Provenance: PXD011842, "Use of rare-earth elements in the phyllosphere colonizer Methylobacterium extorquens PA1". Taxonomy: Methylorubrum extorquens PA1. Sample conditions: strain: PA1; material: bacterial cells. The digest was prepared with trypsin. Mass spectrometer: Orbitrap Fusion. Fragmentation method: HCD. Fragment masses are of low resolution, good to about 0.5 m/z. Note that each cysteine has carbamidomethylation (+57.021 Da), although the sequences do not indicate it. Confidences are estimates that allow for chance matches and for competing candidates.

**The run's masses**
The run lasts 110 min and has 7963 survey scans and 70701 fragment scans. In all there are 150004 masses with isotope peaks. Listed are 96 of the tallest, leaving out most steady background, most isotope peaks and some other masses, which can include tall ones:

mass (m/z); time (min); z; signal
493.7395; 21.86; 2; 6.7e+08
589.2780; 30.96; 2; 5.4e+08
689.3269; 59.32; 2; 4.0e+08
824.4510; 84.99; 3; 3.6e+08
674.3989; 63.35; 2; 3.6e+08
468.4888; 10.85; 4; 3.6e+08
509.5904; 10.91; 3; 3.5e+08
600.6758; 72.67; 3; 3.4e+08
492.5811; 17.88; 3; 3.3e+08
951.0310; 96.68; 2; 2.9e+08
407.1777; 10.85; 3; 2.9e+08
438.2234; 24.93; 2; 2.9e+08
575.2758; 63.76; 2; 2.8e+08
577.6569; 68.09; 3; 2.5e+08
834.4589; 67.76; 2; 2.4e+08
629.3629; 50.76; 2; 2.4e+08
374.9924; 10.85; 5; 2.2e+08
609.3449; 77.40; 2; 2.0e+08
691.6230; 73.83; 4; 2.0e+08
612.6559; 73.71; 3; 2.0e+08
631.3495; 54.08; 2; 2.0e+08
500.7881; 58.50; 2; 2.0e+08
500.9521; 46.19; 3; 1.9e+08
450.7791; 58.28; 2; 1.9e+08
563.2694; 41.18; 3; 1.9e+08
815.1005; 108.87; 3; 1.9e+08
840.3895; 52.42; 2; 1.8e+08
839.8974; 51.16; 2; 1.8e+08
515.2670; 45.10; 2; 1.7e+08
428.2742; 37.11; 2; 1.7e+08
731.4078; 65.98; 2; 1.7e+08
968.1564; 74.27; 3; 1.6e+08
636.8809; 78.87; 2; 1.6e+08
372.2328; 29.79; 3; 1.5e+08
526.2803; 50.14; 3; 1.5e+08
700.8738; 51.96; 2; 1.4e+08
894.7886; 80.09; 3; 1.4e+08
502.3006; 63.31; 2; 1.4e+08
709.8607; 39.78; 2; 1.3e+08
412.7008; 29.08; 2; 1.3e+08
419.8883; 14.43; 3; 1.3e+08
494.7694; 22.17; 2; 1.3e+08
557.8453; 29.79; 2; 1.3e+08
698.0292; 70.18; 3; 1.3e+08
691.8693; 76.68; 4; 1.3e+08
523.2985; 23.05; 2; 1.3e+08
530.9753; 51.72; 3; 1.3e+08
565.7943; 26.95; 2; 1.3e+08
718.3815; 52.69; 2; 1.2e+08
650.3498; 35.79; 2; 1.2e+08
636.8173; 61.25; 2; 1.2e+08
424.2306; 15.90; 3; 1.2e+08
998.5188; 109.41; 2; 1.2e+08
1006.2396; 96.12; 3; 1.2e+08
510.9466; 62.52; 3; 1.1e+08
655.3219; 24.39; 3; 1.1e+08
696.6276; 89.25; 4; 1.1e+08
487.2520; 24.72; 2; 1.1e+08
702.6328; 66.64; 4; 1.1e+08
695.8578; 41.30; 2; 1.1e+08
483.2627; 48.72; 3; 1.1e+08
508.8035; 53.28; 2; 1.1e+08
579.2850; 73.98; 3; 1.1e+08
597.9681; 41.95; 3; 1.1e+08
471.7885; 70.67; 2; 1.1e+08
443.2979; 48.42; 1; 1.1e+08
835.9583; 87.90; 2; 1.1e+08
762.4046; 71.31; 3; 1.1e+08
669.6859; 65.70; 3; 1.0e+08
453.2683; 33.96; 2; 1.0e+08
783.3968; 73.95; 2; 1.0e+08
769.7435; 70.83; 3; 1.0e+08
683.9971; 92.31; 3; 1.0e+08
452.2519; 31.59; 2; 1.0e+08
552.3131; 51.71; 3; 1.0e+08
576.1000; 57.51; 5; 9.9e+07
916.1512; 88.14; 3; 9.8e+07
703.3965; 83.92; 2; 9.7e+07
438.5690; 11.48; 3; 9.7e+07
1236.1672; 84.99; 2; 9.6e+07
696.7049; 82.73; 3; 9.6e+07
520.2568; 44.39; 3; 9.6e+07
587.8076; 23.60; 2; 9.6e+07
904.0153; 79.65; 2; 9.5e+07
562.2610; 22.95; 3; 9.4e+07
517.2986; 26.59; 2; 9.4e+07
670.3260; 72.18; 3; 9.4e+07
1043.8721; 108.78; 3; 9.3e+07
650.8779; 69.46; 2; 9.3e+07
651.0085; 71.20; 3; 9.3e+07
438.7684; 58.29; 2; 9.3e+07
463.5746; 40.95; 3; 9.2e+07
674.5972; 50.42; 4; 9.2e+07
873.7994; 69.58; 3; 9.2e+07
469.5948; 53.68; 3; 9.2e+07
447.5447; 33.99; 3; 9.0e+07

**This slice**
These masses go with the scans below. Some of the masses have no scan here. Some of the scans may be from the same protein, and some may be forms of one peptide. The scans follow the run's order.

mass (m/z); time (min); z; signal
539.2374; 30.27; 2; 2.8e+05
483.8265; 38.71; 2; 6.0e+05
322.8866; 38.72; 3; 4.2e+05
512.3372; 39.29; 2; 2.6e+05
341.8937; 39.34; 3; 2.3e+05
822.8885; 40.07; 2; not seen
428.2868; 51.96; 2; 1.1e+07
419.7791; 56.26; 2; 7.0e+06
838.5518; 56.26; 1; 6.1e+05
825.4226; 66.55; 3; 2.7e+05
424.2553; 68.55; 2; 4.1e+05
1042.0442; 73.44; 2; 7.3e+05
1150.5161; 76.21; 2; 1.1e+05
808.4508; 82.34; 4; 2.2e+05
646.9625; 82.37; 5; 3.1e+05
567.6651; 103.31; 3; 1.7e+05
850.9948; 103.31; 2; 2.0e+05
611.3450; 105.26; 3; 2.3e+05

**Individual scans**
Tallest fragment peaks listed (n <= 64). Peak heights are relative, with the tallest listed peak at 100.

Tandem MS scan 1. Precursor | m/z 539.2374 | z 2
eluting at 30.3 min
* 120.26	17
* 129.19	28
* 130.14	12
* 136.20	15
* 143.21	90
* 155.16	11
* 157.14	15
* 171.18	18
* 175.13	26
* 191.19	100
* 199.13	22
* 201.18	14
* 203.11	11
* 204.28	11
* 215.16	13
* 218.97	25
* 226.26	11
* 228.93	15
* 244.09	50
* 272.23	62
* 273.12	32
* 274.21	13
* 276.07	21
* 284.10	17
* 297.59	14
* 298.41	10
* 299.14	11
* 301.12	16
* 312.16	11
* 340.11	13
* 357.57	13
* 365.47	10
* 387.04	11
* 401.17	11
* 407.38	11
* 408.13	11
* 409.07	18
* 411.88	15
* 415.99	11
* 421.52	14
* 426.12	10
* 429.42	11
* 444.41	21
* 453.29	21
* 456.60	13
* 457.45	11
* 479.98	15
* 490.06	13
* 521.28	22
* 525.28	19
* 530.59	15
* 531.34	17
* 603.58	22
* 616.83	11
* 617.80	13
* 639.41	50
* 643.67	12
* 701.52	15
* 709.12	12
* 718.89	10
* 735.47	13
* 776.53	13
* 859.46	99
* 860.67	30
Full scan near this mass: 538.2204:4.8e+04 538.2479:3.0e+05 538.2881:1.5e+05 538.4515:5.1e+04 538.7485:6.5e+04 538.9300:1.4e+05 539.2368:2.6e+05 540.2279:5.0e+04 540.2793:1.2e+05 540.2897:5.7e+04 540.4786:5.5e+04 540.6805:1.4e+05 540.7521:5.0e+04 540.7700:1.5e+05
Labelled peaks: 136.20: immonium Y, 157.14: y1-H2O+, 175.13: y1+, 191.19: a2+, 201.18: b2-H2O+, 218.97: b2+, 276.07: b3+, 409.07: y3+, 639.41: y5+, 859.46: y7+
Leading candidate: SMGYTEAYR, possible, 50%
Protein: Uncharacterized protein (KEC54_02065, A0AAX3WIG8, Methylorubrum extorquens), if the peptide is right

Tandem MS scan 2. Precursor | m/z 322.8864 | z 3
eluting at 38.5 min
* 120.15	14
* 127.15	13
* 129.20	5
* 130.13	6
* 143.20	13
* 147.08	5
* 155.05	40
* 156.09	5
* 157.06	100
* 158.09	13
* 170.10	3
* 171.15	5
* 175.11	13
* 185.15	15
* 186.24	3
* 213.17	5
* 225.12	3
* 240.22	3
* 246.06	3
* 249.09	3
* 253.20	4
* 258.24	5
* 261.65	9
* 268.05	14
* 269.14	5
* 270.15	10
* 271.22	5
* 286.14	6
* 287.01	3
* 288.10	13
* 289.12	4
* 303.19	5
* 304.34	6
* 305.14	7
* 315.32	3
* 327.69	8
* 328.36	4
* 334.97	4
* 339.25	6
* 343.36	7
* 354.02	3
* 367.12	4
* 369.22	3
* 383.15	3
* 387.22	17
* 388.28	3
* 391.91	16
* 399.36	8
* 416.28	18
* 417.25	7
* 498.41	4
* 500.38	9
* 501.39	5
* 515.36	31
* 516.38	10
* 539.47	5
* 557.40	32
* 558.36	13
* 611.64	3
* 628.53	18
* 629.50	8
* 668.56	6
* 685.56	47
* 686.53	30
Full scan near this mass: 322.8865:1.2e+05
Labelled peaks: 130.13: y1-NH3+, 147.08: y1+, 157.06: a2+, 185.15: b2+, 258.24: y4++, 261.65: y7+++, 303.19: y2+, 339.25: b4+, 343.36: y6++, 391.91: y7++, 416.28: y3+, 417.25: y3+ iso1, 515.36: y4+, 516.38: y4+ iso1, 628.53: y5+, 629.50: y5+ iso1, 685.56: y6+
Leading candidate: AIPGLVLRK, confident, 99%
Protein: Uncharacterized protein (KEC54_02065, A0AAX3WIG8, Methylorubrum extorquens)

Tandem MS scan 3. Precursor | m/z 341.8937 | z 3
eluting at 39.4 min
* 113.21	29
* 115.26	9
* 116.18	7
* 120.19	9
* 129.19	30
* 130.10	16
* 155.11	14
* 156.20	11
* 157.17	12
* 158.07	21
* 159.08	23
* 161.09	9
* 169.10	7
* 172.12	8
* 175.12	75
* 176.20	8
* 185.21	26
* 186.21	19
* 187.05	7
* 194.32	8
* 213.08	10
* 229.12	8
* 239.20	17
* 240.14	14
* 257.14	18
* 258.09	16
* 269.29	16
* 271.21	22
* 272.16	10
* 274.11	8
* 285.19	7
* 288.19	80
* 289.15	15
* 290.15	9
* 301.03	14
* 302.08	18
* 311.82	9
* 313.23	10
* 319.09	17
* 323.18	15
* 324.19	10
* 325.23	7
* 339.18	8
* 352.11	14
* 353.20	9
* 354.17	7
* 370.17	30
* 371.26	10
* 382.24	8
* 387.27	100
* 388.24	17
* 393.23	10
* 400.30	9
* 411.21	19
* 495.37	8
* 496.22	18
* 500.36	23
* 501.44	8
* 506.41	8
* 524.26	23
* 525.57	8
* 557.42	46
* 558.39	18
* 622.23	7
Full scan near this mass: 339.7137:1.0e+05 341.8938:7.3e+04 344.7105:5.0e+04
Labelled peaks: 129.19: b3++, 158.07: y1-NH3+ or a2+, 169.10: b2-NH3+, 175.12: y1+, 194.32: y3++, 229.12: a3+, 257.14: b3+, 271.21: y2-NH3+, 288.19: y2+, 370.17: b4+, 371.26: b4+ iso1, 387.27: y3+, 388.24: y3+ iso1, 500.36: y4+, 501.44: y4+ iso1, 524.26: b6+, 557.42: y5+, 558.39: y5+ iso1
Leading candidate: GKAIPGLVLR, confident, 99%
Protein: Uncharacterized protein (KEC54_02065, A0AAX3WIG8, Methylorubrum extorquens)

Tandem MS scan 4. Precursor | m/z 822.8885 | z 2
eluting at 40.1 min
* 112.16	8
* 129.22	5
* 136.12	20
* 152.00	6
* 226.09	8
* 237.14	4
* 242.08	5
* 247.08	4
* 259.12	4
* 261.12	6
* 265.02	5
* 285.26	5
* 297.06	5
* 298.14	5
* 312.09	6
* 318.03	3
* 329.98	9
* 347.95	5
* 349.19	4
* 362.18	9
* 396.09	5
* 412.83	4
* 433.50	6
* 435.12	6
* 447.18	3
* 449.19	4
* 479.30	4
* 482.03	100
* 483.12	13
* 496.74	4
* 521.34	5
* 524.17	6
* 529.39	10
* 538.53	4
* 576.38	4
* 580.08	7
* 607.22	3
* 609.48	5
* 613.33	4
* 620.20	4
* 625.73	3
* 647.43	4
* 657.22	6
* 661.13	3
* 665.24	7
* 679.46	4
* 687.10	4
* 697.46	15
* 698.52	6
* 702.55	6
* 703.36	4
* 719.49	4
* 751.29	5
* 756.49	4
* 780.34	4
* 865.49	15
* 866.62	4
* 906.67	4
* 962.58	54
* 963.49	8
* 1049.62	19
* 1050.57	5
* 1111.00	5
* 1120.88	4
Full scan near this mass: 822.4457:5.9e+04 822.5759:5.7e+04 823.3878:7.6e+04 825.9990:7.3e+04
Labelled peaks: 136.12: immonium Y, 261.12: b2+, 362.18: b3+, 482.03: y9++, 529.39: y4+, 665.24: b6-H2O+, 679.46: y6-H2O+, 697.46: y6+, 698.52: y6+ iso1, 780.34: b7+, 865.49: y8+, 866.62: y8+ iso1, 962.58: y9+, 963.49: y9+ iso1, 1049.62: y10+, 1050.57: y10+ iso1
Leading candidate: METYASPPAPAPQER, confident, 99%
Protein: Zinc-finger protein (BK022_11980, A0A1S1P0G0, Methylorubrum extorquens)

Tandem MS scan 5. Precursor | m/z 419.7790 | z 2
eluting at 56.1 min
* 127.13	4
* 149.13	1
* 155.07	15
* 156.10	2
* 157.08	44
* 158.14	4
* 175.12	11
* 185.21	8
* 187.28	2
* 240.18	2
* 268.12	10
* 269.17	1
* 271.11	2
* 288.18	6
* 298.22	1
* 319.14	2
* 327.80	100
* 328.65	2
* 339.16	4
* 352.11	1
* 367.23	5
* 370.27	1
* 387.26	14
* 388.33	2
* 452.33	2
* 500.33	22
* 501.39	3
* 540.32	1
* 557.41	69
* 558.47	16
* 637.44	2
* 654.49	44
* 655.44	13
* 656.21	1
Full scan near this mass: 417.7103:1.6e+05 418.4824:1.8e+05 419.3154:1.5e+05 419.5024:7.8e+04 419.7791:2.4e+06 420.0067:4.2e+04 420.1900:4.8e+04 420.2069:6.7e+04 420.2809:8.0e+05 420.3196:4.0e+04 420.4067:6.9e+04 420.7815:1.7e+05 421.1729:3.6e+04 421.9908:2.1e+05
Against scan 2, the neutral mass is about 128.09 Da lighter. Shared peaks include that scan's b2+ and b4+. Moved by the same mass: that scan's y2+ to 175.12 (y1+ here), y3+ to 288.18 (y2+ here), y4+ to 387.26 (y3+ here), y5+ to 500.33 (y4+ here), y6+ to 557.41 (y5+ here).
Labelled peaks: 157.08: a2+ or y1-H2O+, 175.12: y1+, 185.21: b2+, 271.11: y2-NH3+, 288.18: y2+, 327.80: y6++, 339.16: b4+, 387.26: y3+, 388.33: y3+ iso1, 452.33: b5+, 500.33: y4+, 501.39: y4+ iso1, 557.41: y5+, 558.47: y5+ iso1, 654.49: y6+, 655.44: y6+ iso1
Leading candidate: AIPGLVLR, confident, 99%
Protein: Uncharacterized protein (KEC54_02065, A0AAX3WIG8, Methylorubrum extorquens)

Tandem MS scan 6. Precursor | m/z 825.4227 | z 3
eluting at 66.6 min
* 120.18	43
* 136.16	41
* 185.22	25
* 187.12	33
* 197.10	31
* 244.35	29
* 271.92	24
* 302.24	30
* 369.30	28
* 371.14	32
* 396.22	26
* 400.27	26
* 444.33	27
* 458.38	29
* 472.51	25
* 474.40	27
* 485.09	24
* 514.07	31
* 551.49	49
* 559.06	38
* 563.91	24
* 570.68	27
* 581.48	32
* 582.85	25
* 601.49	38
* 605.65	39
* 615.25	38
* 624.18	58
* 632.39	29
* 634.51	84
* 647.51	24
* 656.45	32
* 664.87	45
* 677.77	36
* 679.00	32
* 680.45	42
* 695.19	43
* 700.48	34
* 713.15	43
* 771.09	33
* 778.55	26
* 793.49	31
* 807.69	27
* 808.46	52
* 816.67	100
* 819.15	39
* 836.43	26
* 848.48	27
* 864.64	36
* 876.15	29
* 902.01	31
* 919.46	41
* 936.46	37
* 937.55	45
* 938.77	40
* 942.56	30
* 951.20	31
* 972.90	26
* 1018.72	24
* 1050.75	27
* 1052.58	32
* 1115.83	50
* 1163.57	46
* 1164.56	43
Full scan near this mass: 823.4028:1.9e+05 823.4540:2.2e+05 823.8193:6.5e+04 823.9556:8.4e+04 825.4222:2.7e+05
Labelled peaks: no assignments
Leading candidate: no reliable match

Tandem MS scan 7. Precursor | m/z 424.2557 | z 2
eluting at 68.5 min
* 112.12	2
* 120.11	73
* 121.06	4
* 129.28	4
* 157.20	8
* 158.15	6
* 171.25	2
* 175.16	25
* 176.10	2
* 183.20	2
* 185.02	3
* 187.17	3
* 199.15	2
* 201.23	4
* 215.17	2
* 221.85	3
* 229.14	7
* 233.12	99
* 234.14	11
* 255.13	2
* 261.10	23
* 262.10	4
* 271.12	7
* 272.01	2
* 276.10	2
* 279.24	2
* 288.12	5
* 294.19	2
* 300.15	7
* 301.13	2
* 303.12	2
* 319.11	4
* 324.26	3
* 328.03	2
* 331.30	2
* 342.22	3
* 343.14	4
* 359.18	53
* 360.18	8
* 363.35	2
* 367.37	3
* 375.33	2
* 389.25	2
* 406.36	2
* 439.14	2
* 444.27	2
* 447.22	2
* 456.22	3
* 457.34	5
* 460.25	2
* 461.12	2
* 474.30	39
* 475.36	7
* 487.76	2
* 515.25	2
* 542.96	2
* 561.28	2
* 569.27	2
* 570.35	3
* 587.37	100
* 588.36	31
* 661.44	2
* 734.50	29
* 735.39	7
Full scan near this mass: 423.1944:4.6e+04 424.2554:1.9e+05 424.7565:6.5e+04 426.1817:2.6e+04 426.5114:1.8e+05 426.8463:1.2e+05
Labelled peaks: 120.11: immonium F, 157.20: y1-H2O+, 175.16: y1+, 233.12: a2+, 261.10: b2+, 294.19: y5++, 456.22: y4-H2O+, 457.34: y4-NH3+, 474.30: y4+, 569.27: y5-H2O+, 570.35: y5-NH3+, 587.37: y5+, 588.36: y5+ iso1, 734.50: y6+, 735.39: y6+ iso1
Leading candidate: IFLEIGR, possible, 60%
Protein: Tryptophan 2-monooxygenase (Mchl_4843, B7KSE1, Methylorubrum extorquens), if the peptide is right

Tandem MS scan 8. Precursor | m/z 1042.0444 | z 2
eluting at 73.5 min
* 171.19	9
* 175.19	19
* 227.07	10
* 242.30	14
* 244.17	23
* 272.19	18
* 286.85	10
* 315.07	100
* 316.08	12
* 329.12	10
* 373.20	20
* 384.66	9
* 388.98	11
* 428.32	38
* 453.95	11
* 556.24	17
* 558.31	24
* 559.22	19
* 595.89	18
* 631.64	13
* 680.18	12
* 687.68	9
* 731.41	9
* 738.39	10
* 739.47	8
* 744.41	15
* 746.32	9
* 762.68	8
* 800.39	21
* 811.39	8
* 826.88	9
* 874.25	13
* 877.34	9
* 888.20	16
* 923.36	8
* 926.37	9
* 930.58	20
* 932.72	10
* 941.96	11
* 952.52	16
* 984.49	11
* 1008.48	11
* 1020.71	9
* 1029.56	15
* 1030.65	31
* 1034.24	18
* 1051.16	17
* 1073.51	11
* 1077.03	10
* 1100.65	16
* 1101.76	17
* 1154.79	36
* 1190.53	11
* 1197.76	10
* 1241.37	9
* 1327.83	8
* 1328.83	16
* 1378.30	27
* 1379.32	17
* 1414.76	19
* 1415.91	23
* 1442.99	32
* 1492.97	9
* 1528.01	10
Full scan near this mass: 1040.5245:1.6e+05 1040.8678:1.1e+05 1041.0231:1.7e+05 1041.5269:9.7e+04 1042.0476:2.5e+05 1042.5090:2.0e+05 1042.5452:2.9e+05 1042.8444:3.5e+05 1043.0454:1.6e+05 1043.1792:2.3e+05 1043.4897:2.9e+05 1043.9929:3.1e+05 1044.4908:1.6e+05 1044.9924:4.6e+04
Labelled peaks: 175.19: y1+, 272.19: y2+, 329.12: y3+, 428.32: b4+, 556.24: b6+ or y5+, 811.39: b8+, 984.49: y9-H2O+, 1073.51: y10+, 1528.01: y14+ or b15+
Leading candidate: QALDGARVAQAVEAM[Oxidation]RAGPR, possible, 55%
Protein: Putative (5-formylfuran-3-yl)methyl phosphate synthase (Q8GEK8, Methylorubrum extorquens), if the peptide is right

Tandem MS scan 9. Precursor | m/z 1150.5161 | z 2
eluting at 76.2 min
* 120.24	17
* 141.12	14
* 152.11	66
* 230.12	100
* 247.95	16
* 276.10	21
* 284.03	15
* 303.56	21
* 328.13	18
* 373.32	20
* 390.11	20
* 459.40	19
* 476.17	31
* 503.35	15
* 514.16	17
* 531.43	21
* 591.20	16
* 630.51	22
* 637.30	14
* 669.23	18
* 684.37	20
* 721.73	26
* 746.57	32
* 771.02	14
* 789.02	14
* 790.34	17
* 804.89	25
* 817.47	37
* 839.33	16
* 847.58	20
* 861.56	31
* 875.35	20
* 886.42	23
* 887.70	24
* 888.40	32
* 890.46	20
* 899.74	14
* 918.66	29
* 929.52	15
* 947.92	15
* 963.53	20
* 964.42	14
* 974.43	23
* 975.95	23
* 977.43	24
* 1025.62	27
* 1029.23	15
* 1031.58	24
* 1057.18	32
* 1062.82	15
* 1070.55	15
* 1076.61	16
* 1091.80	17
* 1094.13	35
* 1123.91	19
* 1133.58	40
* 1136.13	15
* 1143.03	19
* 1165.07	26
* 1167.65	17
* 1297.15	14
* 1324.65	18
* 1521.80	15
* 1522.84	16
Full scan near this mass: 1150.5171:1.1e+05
Labelled peaks: 120.24: immonium F, 141.12: b2-H2O+, 303.56: y3+, 373.32: y4-NH3+, 390.11: y4+, 503.35: y5+, 531.43: b6-NH3+, 746.57: y8+, 817.47: y9+, 875.35: b9-NH3+, 1133.58: b11-NH3+ or y12-NH3+, 1521.80: y15+, 1522.84: y15+ iso1
Leading candidate: SAGFANACLEEADFAGADLSGAR, likely, 80%
Protein: Pentapeptide repeat-containing protein (KEC54_23630, A0AAX3WF92, Methylorubrum extorquens), if the peptide is right

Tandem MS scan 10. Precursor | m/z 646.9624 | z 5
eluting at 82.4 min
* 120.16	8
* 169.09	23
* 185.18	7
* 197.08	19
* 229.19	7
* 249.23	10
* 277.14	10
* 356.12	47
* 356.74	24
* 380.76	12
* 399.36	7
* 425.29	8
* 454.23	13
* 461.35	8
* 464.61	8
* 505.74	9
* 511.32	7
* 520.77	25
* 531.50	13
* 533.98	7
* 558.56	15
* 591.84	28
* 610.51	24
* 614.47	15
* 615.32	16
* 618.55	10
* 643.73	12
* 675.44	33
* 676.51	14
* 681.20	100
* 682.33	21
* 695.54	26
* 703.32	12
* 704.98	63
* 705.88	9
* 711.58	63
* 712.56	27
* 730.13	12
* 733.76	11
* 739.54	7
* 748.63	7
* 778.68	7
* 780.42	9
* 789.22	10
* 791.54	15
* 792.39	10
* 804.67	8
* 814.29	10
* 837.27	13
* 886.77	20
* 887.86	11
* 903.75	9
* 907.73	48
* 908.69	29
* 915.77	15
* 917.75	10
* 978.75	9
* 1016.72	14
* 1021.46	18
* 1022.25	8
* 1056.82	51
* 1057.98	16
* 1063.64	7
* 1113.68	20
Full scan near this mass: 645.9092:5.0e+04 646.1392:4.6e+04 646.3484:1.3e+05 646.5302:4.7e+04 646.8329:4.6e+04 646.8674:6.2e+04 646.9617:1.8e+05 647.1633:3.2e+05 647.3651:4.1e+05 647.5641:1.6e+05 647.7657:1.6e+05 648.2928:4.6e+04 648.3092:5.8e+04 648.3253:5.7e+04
Labelled peaks: 120.16: immonium F, 356.12: b6++ or y7++, 558.56: b15+++, 614.47: y6+ or b5+, 643.73: precursor-H2O^5, 681.20: b19+++, 704.98: b20+++, 711.58: y7+, 712.56: y7+ iso1, 780.42: y16++ or b14++, 886.77: b16++, 907.73: y9+, 908.69: y9+ iso1, 1021.46: b19++, 1056.82: b20++
Leading candidate: RAEEQPHFVAAVSHLVGPDALVPVPGGVLIR, probable, 90%
Protein: GlcG protein (BK022_14745, A0A1S1P455, Methylorubrum extorquens)

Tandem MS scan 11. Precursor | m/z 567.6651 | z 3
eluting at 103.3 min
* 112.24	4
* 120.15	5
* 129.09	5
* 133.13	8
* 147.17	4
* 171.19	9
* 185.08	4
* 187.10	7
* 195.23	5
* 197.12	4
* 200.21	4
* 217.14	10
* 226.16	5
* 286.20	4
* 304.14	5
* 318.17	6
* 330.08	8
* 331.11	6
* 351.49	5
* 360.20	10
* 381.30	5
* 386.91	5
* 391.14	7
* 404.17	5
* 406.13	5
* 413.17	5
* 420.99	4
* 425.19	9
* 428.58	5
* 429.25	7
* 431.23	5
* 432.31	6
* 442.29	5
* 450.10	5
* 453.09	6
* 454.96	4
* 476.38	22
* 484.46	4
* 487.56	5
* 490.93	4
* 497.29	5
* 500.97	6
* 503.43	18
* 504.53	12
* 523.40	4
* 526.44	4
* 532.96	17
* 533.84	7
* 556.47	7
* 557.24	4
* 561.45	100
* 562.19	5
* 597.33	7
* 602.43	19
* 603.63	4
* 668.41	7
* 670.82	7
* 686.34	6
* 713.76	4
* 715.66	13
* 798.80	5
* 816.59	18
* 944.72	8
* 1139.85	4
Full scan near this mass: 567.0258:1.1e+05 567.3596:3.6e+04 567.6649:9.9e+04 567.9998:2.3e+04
Labelled peaks: 147.17: y1+, 217.14: b2+, 431.23: b4+, 432.31: y4+, 503.43: y5+, 526.44: b5-H2O+, 561.45: precursor-H2O+++, 602.43: y6+, 603.63: y6+ iso1, 668.41: b7-H2O+, 715.66: y7+, 816.59: y8+, 944.72: y9+
Leading candidate: TDLTLAAAQTLVATALK, confident, 99%
Protein: GlcG protein (BK022_14745, A0A1S1P455, Methylorubrum extorquens)

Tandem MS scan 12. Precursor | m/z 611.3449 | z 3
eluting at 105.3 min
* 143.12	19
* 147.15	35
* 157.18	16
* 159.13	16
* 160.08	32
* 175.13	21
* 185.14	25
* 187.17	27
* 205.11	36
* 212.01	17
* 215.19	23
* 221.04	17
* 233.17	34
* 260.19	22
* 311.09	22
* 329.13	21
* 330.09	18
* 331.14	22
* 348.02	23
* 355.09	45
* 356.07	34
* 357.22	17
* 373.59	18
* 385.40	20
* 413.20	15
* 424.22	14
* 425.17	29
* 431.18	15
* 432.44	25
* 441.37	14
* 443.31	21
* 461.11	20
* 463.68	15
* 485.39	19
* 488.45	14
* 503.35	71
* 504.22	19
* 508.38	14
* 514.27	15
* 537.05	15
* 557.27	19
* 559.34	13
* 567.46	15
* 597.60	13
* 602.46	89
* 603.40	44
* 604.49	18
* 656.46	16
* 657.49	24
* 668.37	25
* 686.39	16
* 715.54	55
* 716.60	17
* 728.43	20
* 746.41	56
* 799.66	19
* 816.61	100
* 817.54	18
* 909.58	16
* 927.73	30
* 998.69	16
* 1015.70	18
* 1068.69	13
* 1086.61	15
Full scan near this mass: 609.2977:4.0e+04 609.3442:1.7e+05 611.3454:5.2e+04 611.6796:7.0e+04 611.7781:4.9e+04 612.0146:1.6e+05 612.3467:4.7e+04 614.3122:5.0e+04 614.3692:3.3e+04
Against scan 11, the neutral mass is about 131.04 Da heavier. Recurring here: that scan's y1+, y4+, y5+, y6+, y7+ and y8+.
Labelled peaks: 147.15: y1+, 205.11: a2+, 233.17: b2+, 260.19: y2+, 331.14: y3+ or b3-NH3+, 432.44: y4+, 485.39: y5-H2O+, 503.35: y5+, 504.22: y5+ iso1, 508.38: y10++, 559.34: b11++, 602.46: y6+, 603.40: y6+ iso1, 656.46: b13-H2O++, 686.39: y14++, 715.54: y7+, 716.60: y7+ iso1, 728.43: b7-H2O+, 746.41: b7+, 816.61: y8+, 1015.70: y10+, 1068.69: y11-H2O+, 1086.61: y11+
Leading candidate: MTDLTLAAAQTLVATALK, confident, 99%
Protein: GlcG protein (BK022_14745, A0A1S1P455, Methylorubrum extorquens)

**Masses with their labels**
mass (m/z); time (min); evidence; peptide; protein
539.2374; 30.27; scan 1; SMGYTEAYR (uncertain); Uncharacterized protein (A0AAX3WIG8), if the peptide is right
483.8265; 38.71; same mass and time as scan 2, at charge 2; AIPGLVLRK; Uncharacterized protein (A0AAX3WIG8)
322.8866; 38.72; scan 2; AIPGLVLRK; Uncharacterized protein (A0AAX3WIG8)
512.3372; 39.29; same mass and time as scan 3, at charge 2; GKAIPGLVLR; Uncharacterized protein (A0AAX3WIG8)
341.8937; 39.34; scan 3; GKAIPGLVLR; Uncharacterized protein (A0AAX3WIG8)
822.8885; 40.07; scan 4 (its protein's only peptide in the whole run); METYASPPAPAPQER; Zinc-finger protein (A0A1S1P0G0) (rests on one peptide)
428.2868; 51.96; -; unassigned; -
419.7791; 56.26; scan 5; AIPGLVLR; Uncharacterized protein (A0AAX3WIG8)
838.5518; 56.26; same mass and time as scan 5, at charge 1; AIPGLVLR; Uncharacterized protein (A0AAX3WIG8)
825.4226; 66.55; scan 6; unassigned; -
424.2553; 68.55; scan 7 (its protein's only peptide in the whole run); IFLEIGR (uncertain); Tryptophan 2-monooxygenase (B7KSE1), if the peptide is right (rests on one peptide)
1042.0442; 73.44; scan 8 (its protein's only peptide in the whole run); QALDGARVAQAVEAM[Oxidation]RAGPR (uncertain); Putative (5-formylfuran-3-yl)methyl phosphate synthase (Q8GEK8), if the peptide is right (rests on one peptide)
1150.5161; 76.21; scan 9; SAGFANACLEEADFAGADLSGAR (uncertain); Pentapeptide repeat-containing protein (A0AAX3WF92), if the peptide is right
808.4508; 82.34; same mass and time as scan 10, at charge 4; RAEEQPHFVAAVSHLVGPDALVPVPGGVLIR; GlcG protein (A0A1S1P455)
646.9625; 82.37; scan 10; RAEEQPHFVAAVSHLVGPDALVPVPGGVLIR; GlcG protein (A0A1S1P455)
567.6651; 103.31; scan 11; TDLTLAAAQTLVATALK; GlcG protein (A0A1S1P455)
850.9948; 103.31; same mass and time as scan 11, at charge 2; TDLTLAAAQTLVATALK; GlcG protein (A0A1S1P455)
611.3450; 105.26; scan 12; MTDLTLAAAQTLVATALK; GlcG protein (A0A1S1P455)

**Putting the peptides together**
- Scans 2, 3 and 5: 3 peptides of Uncharacterized protein (KEC54_02065, A0AAX3WIG8, Methylorubrum extorquens). These scans cover residues 137-147 of its 149 residues. Scan 1 may belong here too.
- Scans 10, 11 and 12: 3 peptides of GlcG protein (BK022_14745, A0A1S1P455, Methylorubrum extorquens). These scans cover residues 1-18 and 76-106 of its 145 residues.